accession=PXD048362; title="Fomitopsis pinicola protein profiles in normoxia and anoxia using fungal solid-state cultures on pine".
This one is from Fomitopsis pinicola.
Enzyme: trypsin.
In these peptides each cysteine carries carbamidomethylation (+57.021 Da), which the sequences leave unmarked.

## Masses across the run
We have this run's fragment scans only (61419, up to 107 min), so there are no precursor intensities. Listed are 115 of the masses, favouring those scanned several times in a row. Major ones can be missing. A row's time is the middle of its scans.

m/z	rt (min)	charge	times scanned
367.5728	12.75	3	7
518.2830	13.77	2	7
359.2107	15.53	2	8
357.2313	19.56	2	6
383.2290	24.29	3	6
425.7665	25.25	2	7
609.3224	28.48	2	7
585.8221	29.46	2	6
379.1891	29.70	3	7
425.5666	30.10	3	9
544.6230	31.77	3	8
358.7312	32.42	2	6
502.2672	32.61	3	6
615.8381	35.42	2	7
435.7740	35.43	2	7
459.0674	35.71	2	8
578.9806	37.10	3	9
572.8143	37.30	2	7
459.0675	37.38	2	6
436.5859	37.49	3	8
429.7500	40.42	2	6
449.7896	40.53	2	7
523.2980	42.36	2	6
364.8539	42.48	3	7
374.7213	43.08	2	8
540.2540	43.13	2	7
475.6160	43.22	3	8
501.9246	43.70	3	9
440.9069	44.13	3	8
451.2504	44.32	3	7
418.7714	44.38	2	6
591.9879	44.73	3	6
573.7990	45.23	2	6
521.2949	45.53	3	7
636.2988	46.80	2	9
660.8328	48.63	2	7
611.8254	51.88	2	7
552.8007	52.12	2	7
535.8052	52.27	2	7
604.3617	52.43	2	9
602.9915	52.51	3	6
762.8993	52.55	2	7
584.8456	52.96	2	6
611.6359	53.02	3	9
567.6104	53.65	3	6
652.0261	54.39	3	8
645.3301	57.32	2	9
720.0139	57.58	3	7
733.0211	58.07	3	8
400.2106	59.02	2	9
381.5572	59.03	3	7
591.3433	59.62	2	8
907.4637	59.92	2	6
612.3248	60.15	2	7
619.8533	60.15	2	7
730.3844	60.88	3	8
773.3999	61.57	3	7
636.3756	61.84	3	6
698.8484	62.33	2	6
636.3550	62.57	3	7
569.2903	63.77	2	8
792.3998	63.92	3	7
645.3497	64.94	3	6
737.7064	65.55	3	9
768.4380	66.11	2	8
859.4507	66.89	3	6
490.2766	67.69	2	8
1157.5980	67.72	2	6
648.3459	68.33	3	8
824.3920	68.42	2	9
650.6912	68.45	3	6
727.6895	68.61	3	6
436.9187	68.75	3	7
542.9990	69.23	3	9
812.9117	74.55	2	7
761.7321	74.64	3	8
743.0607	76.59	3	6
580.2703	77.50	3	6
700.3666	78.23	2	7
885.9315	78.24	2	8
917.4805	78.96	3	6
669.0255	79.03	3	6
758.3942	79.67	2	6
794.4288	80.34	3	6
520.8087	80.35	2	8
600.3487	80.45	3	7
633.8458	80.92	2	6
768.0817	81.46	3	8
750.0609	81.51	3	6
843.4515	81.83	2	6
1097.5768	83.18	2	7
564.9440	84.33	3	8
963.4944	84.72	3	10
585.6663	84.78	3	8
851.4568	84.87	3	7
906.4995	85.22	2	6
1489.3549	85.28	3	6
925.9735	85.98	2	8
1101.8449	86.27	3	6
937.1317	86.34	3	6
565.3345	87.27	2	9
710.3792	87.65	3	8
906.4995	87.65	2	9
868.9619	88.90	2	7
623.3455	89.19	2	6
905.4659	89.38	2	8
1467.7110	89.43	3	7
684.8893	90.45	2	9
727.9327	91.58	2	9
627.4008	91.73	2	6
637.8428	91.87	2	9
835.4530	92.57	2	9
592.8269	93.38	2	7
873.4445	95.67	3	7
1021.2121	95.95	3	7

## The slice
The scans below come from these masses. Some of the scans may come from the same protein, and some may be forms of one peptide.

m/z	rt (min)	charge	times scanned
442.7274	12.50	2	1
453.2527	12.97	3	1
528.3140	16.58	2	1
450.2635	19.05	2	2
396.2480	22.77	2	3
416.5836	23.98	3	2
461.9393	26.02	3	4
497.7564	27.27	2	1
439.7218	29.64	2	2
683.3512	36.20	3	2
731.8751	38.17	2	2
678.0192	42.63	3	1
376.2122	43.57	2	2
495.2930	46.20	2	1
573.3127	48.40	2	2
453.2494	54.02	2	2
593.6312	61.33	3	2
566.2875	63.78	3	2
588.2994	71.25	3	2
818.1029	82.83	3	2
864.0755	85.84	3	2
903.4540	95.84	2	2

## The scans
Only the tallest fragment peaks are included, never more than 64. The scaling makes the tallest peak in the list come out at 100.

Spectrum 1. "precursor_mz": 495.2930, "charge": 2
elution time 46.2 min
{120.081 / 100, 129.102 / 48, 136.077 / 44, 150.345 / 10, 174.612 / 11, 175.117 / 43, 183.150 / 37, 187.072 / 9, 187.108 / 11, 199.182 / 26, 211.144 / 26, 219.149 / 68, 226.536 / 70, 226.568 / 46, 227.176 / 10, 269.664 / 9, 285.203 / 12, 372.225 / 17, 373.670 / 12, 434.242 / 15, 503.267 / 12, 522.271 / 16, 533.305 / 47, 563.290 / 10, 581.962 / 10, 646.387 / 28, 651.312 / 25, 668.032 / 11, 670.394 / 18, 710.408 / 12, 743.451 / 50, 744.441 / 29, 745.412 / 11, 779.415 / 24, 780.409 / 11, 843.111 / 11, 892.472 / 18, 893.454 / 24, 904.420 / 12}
Labelled peaks: {"immonium F": 120.081, "y1+": 175.117, "a2+": 219.149, "y7++": 372.225, "y4+": 434.242, "y5+": 533.305, "y6+": 646.387, "y7+": 743.451, "b7+": 744.441}
Top hit: FVPLVSTAR
Posterior probability: 0.99

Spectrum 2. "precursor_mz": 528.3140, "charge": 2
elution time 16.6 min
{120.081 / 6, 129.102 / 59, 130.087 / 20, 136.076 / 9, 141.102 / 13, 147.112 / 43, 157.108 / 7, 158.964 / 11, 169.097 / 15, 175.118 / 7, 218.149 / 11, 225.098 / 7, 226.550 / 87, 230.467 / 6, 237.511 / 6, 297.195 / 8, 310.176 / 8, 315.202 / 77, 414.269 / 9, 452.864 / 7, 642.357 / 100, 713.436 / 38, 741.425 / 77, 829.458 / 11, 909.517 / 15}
Labelled peaks: {"y1-H2O+": 129.102, "y1-NH3+": 130.087, "internal-PA-CO": 141.102, "y1+": 147.112, "internal-PA": 169.097, "y2+": 218.149, "y3+": 315.202, "y4+": 414.269, "b6+": 642.357, "b7+": 741.425, "b9+": 909.517}
Top hit: RLVSGEVPAK
Posterior probability: 0.90

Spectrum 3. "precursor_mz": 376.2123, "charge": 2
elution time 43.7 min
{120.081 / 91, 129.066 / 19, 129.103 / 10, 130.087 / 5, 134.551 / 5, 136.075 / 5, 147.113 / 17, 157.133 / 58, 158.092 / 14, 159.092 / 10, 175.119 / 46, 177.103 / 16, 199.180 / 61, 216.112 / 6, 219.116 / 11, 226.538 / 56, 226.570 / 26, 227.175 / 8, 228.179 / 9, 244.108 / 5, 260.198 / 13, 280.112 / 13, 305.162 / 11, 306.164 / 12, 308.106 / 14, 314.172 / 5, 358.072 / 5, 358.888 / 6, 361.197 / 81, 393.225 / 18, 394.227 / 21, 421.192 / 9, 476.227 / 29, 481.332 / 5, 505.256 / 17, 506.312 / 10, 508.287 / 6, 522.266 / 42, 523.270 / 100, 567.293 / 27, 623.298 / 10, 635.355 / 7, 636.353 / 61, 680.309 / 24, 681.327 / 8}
Labelled peaks: no ion series assigned
Top hit: none found

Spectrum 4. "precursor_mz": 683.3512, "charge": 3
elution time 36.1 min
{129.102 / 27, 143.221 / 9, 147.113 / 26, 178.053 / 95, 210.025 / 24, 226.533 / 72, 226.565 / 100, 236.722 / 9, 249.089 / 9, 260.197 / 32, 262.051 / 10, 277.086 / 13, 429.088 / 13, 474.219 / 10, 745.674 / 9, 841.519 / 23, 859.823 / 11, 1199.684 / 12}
Labelled peaks: {"y1-H2O+": 129.102, "y1+": 147.113, "a2+": 249.089, "y2+": 260.197, "b2+": 277.086, "internal-SKEE": 474.219, "y7+": 841.519, "y10+": 1199.684}
Top hit: M[Oxidation]EVSKEEPFNPIKQDIK
Posterior probability: 0.90

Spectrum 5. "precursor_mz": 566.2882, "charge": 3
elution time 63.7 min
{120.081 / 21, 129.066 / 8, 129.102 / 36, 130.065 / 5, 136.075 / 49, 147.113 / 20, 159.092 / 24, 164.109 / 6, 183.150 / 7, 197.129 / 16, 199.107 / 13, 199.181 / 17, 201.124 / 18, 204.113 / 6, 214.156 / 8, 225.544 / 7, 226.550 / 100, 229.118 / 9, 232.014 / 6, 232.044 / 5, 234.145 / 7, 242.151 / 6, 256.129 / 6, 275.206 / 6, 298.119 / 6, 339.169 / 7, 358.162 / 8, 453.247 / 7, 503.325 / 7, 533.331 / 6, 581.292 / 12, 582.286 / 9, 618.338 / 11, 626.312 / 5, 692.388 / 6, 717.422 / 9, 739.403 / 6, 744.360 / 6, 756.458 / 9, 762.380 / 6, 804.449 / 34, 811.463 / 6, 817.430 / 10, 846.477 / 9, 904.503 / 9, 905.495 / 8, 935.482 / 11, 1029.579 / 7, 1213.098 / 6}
Labelled peaks: {"y1-H2O+": 129.102, "immonium Y": 136.075, "y1+": 147.113, "a2+": 214.156, "b2+": 242.151, "y2+": 275.206, "b3-H2O+": 339.169, "internal-DLE": 358.162, "y4+": 503.325, "b5-H2O+": 581.292, "b5-NH3+": 582.286, "y5+": 618.338, "y6+": 717.422, "b6-H2O+": 744.360, "b6+": 762.380, "y7+": 804.449, "y8+": 935.482}
Top hit: QIDLEYMSVDDLKK
Posterior probability: 0.99

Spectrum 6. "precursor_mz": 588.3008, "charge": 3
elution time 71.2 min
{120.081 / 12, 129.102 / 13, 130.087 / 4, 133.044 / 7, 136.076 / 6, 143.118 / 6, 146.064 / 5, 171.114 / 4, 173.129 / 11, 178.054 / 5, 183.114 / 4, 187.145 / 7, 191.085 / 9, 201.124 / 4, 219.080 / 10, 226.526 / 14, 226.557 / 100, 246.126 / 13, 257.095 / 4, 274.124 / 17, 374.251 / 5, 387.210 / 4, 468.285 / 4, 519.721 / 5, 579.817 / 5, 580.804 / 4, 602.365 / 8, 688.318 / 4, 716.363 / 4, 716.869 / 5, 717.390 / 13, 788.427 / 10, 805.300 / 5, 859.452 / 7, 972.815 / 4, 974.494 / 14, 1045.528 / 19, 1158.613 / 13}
Labelled peaks: {"y1-H2O+": 129.102, "y1-NH3+": 130.087, "immonium C(cam)": 133.044, "a2+": 191.085, "y2-NH3+": 201.124, "b2+": 219.080, "y3+": 374.251, "internal-ICI": 387.210, "y11++": 579.817, "y5+": 602.365, "y13++": 716.363, "y13++ M+1": 716.869, "y6+": 717.390, "y7+": 788.427, "y9+": 974.494, "y10+": 1045.528, "y11+": 1158.613}
Top hit: MSICILADAADIDRAK
Posterior probability: 0.99

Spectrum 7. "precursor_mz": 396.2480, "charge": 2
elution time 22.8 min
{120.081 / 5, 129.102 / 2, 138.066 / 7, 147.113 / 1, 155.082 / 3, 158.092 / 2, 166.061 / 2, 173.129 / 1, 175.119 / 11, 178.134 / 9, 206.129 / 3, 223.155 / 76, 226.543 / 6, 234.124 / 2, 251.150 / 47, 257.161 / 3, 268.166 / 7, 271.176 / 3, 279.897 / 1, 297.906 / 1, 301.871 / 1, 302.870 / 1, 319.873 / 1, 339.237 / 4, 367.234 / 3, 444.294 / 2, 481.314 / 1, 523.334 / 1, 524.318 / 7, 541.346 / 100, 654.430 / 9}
Labelled peaks: {"internal-PG": 155.082, "y1-NH3+": 158.092, "y1+": 175.119, "a2+": 223.155, "b2+": 251.150, "y2-NH3+": 257.161, "internal-LPG": 268.166, "y5++": 271.176, "internal-PGLV": 367.234, "y4+": 444.294, "y5-NH3+": 524.318, "y5+": 541.346, "y6+": 654.430}
Top hit: HLPGLVR
Posterior probability: 0.98

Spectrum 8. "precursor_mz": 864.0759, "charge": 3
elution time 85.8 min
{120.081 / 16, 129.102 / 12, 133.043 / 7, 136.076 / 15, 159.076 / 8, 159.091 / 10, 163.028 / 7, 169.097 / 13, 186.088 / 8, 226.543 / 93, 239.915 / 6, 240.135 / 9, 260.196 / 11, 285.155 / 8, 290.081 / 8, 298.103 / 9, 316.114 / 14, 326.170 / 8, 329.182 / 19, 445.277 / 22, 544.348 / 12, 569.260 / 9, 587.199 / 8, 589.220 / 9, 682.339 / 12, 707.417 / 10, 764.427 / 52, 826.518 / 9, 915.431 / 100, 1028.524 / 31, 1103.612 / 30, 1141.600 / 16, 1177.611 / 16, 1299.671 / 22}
Labelled peaks: {"y1-H2O+": 129.102, "immonium C(cam)": 133.043, "immonium Y": 136.076, "b2+": 186.088, "y2+": 260.196, "internal-QVG": 285.155, "internal-DPL": 326.170, "y4+": 445.277, "y5+": 544.348, "b6+": 587.199, "y6+": 707.417, "y7+": 764.427, "y11+": 1177.611}
Top hit: ANGDNDPLDVCEIGEQVGYVGQIK
Posterior probability: 0.90

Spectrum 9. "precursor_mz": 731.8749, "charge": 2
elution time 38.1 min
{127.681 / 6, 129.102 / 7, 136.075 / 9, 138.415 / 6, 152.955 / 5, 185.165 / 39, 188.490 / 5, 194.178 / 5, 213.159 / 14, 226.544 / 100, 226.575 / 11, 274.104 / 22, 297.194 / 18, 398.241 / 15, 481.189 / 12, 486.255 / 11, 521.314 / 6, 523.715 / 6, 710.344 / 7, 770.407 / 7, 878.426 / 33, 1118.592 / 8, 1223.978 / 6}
Labelled peaks: {"immonium Y": 136.075, "a2+": 185.165, "b2+": 213.159, "internal-SGE": 274.104, "internal-PAK": 297.194, "internal-PAKT": 398.241, "y4+": 481.189, "b5+": 486.255, "y6+": 710.344, "y8+": 878.426}
Top hit: LVSGEVPAKTPSYD
Posterior probability: 0.90

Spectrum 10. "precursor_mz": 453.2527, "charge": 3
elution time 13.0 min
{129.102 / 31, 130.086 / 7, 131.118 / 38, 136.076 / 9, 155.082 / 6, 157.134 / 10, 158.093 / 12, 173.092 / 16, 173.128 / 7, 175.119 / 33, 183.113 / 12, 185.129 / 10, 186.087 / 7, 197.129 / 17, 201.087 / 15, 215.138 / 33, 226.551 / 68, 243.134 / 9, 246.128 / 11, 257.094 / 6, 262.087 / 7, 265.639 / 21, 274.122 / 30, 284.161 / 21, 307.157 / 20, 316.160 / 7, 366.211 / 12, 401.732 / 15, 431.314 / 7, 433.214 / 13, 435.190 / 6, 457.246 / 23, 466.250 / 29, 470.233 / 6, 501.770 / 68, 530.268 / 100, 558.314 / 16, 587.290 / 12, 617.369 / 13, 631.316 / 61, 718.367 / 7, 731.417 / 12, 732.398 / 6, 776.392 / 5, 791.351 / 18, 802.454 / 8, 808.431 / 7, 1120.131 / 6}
Labelled peaks: {"y1-NH3+": 158.093, "y1+": 175.119, "a2+": 215.138, "b2+": 243.134, "y6++": 366.211, "y7++": 401.732, "y3+": 431.314, "y8-H2O++": 457.246, "y8++": 466.250, "y9++": 501.770, "y10++": 558.314, "y5+": 617.369, "y6+": 731.417, "y7+": 802.454}
Top hit: ELLAEANGEKKR
Posterior probability: 0.99
Likely interfering peptide: ICTPGSGGR (2+, m/z 452.72): b2+ 274.122, y5+ 433.214, y6+ 530.268, y7+ 631.316, y8+ 791.351

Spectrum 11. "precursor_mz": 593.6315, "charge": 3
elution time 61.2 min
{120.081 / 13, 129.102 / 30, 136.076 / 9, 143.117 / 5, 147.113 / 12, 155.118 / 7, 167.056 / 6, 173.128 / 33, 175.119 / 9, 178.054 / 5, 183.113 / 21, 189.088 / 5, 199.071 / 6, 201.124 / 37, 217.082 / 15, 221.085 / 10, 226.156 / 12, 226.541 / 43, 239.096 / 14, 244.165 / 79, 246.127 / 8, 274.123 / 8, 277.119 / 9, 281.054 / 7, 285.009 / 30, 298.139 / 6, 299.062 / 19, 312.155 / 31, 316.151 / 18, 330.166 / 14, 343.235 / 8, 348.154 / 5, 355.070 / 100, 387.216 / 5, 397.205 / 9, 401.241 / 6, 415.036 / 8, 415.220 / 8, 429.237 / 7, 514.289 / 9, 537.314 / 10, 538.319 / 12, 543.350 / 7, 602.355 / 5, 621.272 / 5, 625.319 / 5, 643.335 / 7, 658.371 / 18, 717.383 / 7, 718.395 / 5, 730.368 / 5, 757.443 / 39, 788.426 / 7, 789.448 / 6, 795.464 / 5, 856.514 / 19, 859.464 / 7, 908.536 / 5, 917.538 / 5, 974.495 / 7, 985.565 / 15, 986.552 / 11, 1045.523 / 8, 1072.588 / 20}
Relative to scan 6, this peptide measures about 15.99 Da heavier. Recurring here: that scan's y5+, y6+, y7+, y9+ and y10+.
Labelled peaks: {"y1-H2O+": 129.102, "y1+": 147.113, "y2-NH3+": 201.124, "b3+": 348.154, "y5+": 602.355, "b5+": 621.272, "y6+": 717.383, "y7+": 788.426, "y8+": 859.464, "y9+": 974.495, "y10+": 1045.523}
Top hit: M[Oxidation]SICILADAADIDRAK
Posterior probability: 0.90
Likely interfering peptide: LSEVVDSLVPK (2+, m/z 593.34): y2+ 244.165, b3+ 330.166, y3+ 343.235, b4+ 429.237, y5+ 543.350, y6+ 658.371, y7+ 757.443, y8+ 856.514, y10+ 1072.588

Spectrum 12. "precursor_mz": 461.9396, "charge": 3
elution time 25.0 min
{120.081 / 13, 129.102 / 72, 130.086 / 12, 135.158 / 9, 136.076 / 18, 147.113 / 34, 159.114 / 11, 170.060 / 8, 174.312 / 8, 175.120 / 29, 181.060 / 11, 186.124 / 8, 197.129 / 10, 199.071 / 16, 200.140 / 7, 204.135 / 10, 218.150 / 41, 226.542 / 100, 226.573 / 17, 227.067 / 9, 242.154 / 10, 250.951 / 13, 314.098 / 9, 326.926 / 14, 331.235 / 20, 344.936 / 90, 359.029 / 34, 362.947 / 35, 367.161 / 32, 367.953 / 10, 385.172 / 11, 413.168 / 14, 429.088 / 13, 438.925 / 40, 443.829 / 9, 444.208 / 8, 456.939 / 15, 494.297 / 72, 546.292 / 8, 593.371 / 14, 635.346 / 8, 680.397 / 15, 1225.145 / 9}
Labelled peaks: no ion series assigned
Top hit: unassigned

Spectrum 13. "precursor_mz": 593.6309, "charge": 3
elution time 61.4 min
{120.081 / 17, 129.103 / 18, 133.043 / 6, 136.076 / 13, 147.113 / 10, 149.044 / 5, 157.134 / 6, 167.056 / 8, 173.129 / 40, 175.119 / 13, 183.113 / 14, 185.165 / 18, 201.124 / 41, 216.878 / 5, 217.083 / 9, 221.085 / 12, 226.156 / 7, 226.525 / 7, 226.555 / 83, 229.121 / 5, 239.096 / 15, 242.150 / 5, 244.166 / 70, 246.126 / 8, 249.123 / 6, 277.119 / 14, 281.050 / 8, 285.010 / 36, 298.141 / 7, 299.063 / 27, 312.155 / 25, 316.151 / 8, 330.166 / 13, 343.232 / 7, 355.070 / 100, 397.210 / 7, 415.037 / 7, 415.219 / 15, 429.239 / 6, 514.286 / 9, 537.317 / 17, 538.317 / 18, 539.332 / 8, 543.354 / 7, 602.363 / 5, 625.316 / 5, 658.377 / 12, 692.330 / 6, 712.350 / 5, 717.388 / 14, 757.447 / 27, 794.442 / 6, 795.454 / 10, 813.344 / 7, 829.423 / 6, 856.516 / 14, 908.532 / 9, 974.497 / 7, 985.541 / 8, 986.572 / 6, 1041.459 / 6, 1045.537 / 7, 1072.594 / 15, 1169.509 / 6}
Same precursor as scan 11 and at about the same time. The peaks in common include scan 11's y1+, y5+, y6+, y9+ and y10+.
Labelled peaks: {"y1-H2O+": 129.103, "immonium C(cam)": 133.043, "y1+": 147.113, "y2-NH3+": 201.124, "y5+": 602.363, "y6+": 717.388, "y9+": 974.497, "y10+": 1045.537}
Top hit: M[Oxidation]SICILADAADIDRAK
Posterior probability: 0.90
Likely interfering peptide: LSEVVDSLVPK (2+, m/z 593.34): y2+ 244.166, b3+ 330.166, y3+ 343.232, b4+ 429.239, y5+ 543.354, y6+ 658.377, y7+ 757.447, y8+ 856.516, y10+ 1072.594

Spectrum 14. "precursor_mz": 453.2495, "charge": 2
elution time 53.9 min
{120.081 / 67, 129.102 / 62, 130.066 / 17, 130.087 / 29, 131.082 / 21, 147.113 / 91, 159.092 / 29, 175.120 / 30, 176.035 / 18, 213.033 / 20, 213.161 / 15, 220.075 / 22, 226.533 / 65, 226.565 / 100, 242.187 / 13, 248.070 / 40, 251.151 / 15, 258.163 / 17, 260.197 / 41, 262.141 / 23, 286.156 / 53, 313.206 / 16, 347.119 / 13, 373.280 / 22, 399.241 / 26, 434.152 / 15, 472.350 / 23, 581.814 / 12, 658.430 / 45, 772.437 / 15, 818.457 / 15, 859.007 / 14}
Labelled peaks: {"y1-H2O+": 129.102, "y1-NH3+": 130.087, "y1+": 147.113, "immonium W": 159.092, "a2+": 220.075, "y2-H2O+": 242.187, "b2+": 248.070, "y2+": 260.197, "y3+": 373.280, "internal-WVI": 399.241, "b3+": 434.152, "y4+": 472.350, "y5+": 658.430, "y6+": 818.457}
Top hit: SCWVIIK
Posterior probability: 0.99

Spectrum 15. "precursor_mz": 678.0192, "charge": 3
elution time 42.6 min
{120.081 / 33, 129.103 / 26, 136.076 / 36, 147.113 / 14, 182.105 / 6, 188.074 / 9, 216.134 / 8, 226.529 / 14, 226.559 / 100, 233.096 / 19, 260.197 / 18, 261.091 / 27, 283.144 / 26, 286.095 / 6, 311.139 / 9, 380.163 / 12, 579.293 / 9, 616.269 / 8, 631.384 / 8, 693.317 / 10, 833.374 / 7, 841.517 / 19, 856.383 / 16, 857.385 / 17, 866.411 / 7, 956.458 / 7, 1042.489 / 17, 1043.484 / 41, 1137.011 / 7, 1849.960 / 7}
Compared with scan 4, this peptide measures about 16.00 Da lighter. Shared peaks include that scan's y1+, y2+ and y7+. Shifted by that mass: scan 4's b2+ to 261.091.
Labelled peaks: {"immonium F": 120.081, "y1-H2O+": 129.103, "y1+": 147.113, "a2+": 233.096, "y2+": 260.197, "b2+": 261.091, "y5+": 631.384, "b7+": 833.374, "y7+": 841.517}
Top hit: MEVSKEEPFNPIKQDIK
Posterior probability: 0.90

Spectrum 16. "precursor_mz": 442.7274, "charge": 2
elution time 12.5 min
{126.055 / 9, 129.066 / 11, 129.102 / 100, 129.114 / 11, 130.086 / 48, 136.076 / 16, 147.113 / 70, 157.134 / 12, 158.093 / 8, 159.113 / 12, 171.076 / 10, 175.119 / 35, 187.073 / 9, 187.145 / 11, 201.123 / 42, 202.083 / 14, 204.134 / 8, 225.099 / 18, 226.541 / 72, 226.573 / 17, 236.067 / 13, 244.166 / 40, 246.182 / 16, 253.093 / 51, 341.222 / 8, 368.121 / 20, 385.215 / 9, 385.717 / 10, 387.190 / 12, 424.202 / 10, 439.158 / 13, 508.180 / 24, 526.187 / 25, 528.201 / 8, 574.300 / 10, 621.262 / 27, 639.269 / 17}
Labelled peaks: {"y1-H2O+": 129.102, "y1-NH3+": 130.086, "y1+": 147.113, "a2+": 225.099, "y2+": 246.182, "b2+": 253.093, "b3+": 368.121, "y7++": 385.215, "internal-DASL": 387.190, "b4+": 439.158, "b5-H2O+": 508.180, "b5+": 526.187, "b6-H2O+": 621.262, "b6+": 639.269}
Top hit: DHDASLVK
Posterior probability: 0.99

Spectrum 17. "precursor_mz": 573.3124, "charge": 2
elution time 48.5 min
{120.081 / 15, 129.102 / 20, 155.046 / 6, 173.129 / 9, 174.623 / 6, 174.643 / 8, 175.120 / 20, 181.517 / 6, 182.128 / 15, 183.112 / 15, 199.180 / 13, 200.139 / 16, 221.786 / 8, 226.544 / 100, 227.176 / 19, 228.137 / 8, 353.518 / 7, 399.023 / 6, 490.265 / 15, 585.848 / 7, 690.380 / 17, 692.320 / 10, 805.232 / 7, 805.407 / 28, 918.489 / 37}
Labelled peaks: {"y1+": 175.120, "a2+": 200.139, "b2+": 228.137, "y4+": 490.265, "y6+": 690.380, "y7+": 805.407, "y8+": 918.489}
Top hit: QVLDSLTVDR
Posterior probability: 0.99

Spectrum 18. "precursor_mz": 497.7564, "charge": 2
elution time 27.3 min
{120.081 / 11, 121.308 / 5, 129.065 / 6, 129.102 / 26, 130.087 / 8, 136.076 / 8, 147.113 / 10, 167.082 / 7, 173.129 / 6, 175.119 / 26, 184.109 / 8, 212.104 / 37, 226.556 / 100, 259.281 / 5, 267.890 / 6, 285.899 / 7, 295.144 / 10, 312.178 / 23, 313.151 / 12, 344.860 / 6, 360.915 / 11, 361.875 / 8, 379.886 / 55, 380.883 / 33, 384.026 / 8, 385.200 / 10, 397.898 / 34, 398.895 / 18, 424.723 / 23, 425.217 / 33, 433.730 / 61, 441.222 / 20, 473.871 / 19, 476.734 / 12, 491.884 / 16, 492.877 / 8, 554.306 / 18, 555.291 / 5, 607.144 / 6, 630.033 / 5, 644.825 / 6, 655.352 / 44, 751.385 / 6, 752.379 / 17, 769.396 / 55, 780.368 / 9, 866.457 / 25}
Labelled peaks: {"b2+": 129.065, "y1+": 175.119, "internal-PN-CO": 184.109, "internal-PN": 212.104, "y2+": 312.178, "internal-PNT": 313.151, "y6++": 385.200, "y7-H2O++": 424.723, "y7-NH3++": 425.217, "y7++": 433.730, "y3+": 441.222, "y4+": 554.306, "y5+": 655.352, "y6-H2O+": 751.385, "y6-NH3+": 752.379, "y6+": 769.396, "y7+": 866.457}
Top hit: GAPNTLEHR
Posterior probability: 0.99

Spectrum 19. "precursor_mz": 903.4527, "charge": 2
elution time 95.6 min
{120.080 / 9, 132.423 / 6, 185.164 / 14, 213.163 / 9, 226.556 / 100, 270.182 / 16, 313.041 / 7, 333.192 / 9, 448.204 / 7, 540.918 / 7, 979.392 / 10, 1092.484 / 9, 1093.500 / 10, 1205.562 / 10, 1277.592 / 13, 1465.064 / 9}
Labelled peaks: {"a2+": 185.164, "b2+": 213.163, "b3+": 270.182, "y2+": 333.192, "y8+": 979.392, "y9+": 1092.484, "y10+": 1205.562}
Top hit: VLGIM[Oxidation]ALLDEGETDWK
Posterior probability: 0.90

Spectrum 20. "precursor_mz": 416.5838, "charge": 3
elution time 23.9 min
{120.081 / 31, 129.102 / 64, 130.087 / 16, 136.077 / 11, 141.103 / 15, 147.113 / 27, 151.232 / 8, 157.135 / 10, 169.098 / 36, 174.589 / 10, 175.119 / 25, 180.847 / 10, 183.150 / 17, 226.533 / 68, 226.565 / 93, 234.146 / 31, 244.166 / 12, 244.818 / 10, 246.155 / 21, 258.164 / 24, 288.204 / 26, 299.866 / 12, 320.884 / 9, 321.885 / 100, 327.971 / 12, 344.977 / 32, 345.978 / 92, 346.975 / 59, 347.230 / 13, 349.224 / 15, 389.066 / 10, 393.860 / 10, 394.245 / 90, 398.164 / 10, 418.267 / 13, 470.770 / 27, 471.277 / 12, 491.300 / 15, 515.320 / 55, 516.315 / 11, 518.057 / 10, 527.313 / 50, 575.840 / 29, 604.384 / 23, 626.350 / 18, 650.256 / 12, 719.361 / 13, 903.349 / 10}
Labelled peaks: {"y1-H2O+": 129.102, "y1-NH3+": 130.087, "y1+": 147.113, "y2+": 234.146, "b5++": 246.155, "y5++": 258.164, "y3+": 347.230, "b4+": 394.245, "y4+": 418.267, "b5+": 491.300, "y5+": 515.320, "b6+": 604.384, "y6-H2O+": 626.350}
Top hit: KPPAPIEPAISK
Posterior probability: 0.99

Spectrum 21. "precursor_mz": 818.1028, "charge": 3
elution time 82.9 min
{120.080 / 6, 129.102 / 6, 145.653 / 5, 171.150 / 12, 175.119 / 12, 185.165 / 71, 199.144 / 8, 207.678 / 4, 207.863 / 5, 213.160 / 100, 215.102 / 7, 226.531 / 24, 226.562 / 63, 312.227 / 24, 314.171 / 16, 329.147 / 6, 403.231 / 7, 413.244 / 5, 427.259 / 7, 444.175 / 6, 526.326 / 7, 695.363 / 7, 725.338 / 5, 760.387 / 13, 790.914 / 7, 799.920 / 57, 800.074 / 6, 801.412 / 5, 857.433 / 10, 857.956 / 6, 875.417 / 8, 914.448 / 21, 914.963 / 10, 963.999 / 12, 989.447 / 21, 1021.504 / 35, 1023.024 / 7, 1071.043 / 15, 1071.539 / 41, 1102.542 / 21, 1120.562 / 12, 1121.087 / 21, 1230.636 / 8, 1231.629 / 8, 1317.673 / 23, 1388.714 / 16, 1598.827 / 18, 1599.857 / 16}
Labelled peaks: {"internal-VV-CO": 171.150, "y1+": 175.119, "a2+": 185.165, "internal-VV": 199.144, "b2+": 213.160, "internal-VD": 215.102, "b3+": 312.227, "internal-VVD": 314.171, "internal-DVN": 329.147, "y3+": 403.231, "internal-LVVD": 427.259, "internal-DVND": 444.175, "b5+": 526.326, "y6+": 760.387, "y14-H2O++": 790.914, "y14++": 799.920, "y15++": 857.433, "y7+": 875.417, "y16++": 914.448, "y17++": 963.999, "y8+": 989.447, "y18++": 1021.504, "y19++": 1071.043, "y9+": 1102.542, "y20++": 1120.562, "y10+": 1230.636, "y10+ M+1": 1231.629, "y11+": 1317.673, "y12+": 1388.714, "y14+": 1598.827}
Top hit: VLVVDVNDPLASKLNDIEDVER
Posterior probability: 0.99

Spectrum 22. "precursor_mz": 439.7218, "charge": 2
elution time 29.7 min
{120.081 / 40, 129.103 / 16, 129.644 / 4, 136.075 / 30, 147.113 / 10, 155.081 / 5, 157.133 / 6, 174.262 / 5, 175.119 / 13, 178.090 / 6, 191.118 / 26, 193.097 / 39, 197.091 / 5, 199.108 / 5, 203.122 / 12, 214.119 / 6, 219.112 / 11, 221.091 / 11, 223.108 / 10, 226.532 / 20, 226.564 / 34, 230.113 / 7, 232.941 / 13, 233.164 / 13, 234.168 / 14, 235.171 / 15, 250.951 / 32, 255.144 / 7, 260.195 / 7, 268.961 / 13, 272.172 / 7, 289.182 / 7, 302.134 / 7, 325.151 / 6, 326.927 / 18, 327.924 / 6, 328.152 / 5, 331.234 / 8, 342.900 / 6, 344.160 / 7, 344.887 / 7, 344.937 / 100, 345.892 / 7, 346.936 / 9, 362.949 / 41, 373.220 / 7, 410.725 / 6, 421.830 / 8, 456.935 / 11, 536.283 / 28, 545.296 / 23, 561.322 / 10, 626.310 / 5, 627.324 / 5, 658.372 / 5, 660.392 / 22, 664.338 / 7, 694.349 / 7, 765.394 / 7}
Labelled peaks: {"immonium Y": 136.075, "y1+": 175.119, "b2-H2O+": 197.091, "y2-NH3+": 255.144, "y2+": 272.172, "b3-H2O+": 325.151, "y3+": 373.220, "y4+": 536.283, "y5+": 664.338, "y6+": 765.394}
Top hit: [Acetyl]-ATQYTPR
Posterior probability: 0.90

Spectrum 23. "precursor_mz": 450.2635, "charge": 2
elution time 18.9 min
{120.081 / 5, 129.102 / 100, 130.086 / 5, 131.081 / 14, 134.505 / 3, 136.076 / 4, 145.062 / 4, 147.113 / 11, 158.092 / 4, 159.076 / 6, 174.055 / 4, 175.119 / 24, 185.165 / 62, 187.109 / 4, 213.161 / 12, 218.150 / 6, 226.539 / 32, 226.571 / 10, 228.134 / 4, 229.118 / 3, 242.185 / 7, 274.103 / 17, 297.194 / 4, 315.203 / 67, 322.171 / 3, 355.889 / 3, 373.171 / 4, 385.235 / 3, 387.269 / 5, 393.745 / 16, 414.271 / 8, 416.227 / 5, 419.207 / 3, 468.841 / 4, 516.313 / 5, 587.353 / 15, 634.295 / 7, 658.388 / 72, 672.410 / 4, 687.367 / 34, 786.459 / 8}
Against scan 2, this peptide measures about 156.10 Da lighter. The peaks in common include that scan's y1+, y2+, y3+ and y4+.
Labelled peaks: {"y1-H2O+": 129.102, "y1-NH3+": 130.086, "y1+": 147.113, "a2+": 185.165, "b2+": 213.161, "y2+": 218.150, "internal-SGE": 274.103, "y3-H2O+": 297.194, "y3+": 315.203, "internal-VSGE": 373.171, "y4+": 414.271, "y7+": 687.367}
Top hit: LVSGEVPAK
Posterior probability: 0.99

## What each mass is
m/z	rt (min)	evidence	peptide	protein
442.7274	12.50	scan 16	DHDASLVK	Insulin-degrading enzyme (S8E2K7)
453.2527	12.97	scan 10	ELLAEANGEKKR	Ribosomal protein (S8EC97)
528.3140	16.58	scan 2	RLVSGEVPAK	Inorganic pyrophosphatase (S8FTS9)
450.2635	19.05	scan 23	LVSGEVPAK	Inorganic pyrophosphatase (S8FTS9)
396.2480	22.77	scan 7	HLPGLVR	Inorganic pyrophosphatase (S8FTS9)
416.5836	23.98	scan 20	KPPAPIEPAISK	Inorganic pyrophosphatase (S8FTS9)
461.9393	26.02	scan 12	unassigned	-
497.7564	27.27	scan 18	GAPNTLEHR	Inorganic pyrophosphatase (S8FTS9)
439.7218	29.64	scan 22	[Acetyl]-ATQYTPR	Inorganic pyrophosphatase (S8FTS9)
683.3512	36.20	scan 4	M[Oxidation]EVSKEEPFNPIKQDIK	Inorganic pyrophosphatase (S8FTS9)
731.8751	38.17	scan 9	LVSGEVPAKTPSYD	Inorganic pyrophosphatase (S8FTS9)
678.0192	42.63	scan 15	MEVSKEEPFNPIKQDIK	Inorganic pyrophosphatase (S8FTS9)
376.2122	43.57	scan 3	unassigned	-
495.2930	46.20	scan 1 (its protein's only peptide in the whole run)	FVPLVSTAR	Peroxisomal membrane protein PEX17 (S8DV98) (rests on one peptide)
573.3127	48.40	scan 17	QVLDSLTVDR	Insulin-degrading enzyme (S8E2K7)
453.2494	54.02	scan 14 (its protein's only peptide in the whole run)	SCWVIIK	Uncharacterized protein (A0A165UDH0) (rests on one peptide)
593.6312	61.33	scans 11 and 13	M[Oxidation]SICILADAADIDRAK	Ribosomal protein (S8EC97)
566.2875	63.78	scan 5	QIDLEYMSVDDLKK	Ribosomal protein (S8EC97)
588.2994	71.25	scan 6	MSICILADAADIDRAK	Ribosomal protein (S8EC97)
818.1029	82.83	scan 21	VLVVDVNDPLASKLNDIEDVER	Inorganic pyrophosphatase (S8FTS9)
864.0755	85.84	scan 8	ANGDNDPLDVCEIGEQVGYVGQIK	Inorganic pyrophosphatase (S8FTS9)
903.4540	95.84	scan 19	VLGIM[Oxidation]ALLDEGETDWK	Inorganic pyrophosphatase (S8FTS9)

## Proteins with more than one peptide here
- Scans 2, 4, 7, 8, 9, 15, 18, 19, 20, 21, 22 and 23: 11 peptides of Inorganic pyrophosphatase (FOMPIDRAFT_90256, S8FTS9, Fomitopsis schrenkii). These scans cover residues 2-8, 11-19, 60-76, 115-138, 142-186, 231-245 and 276-287 of its 296 residues.
- Scans 5, 6, 10, 11 and 13: 3 peptides of Ribosomal protein (FOMPIDRAFT_1023591, S8EC97, Fomitopsis schrenkii). These scans cover residues 16-27 and 64-93 of its 218 residues.
- Scans 16 and 17: 2 peptides of Insulin-degrading enzyme (FOMPIDRAFT_70874, S8E2K7, Fomitopsis schrenkii). These scans cover residues 437-446 and 897-904 of its 1063 residues.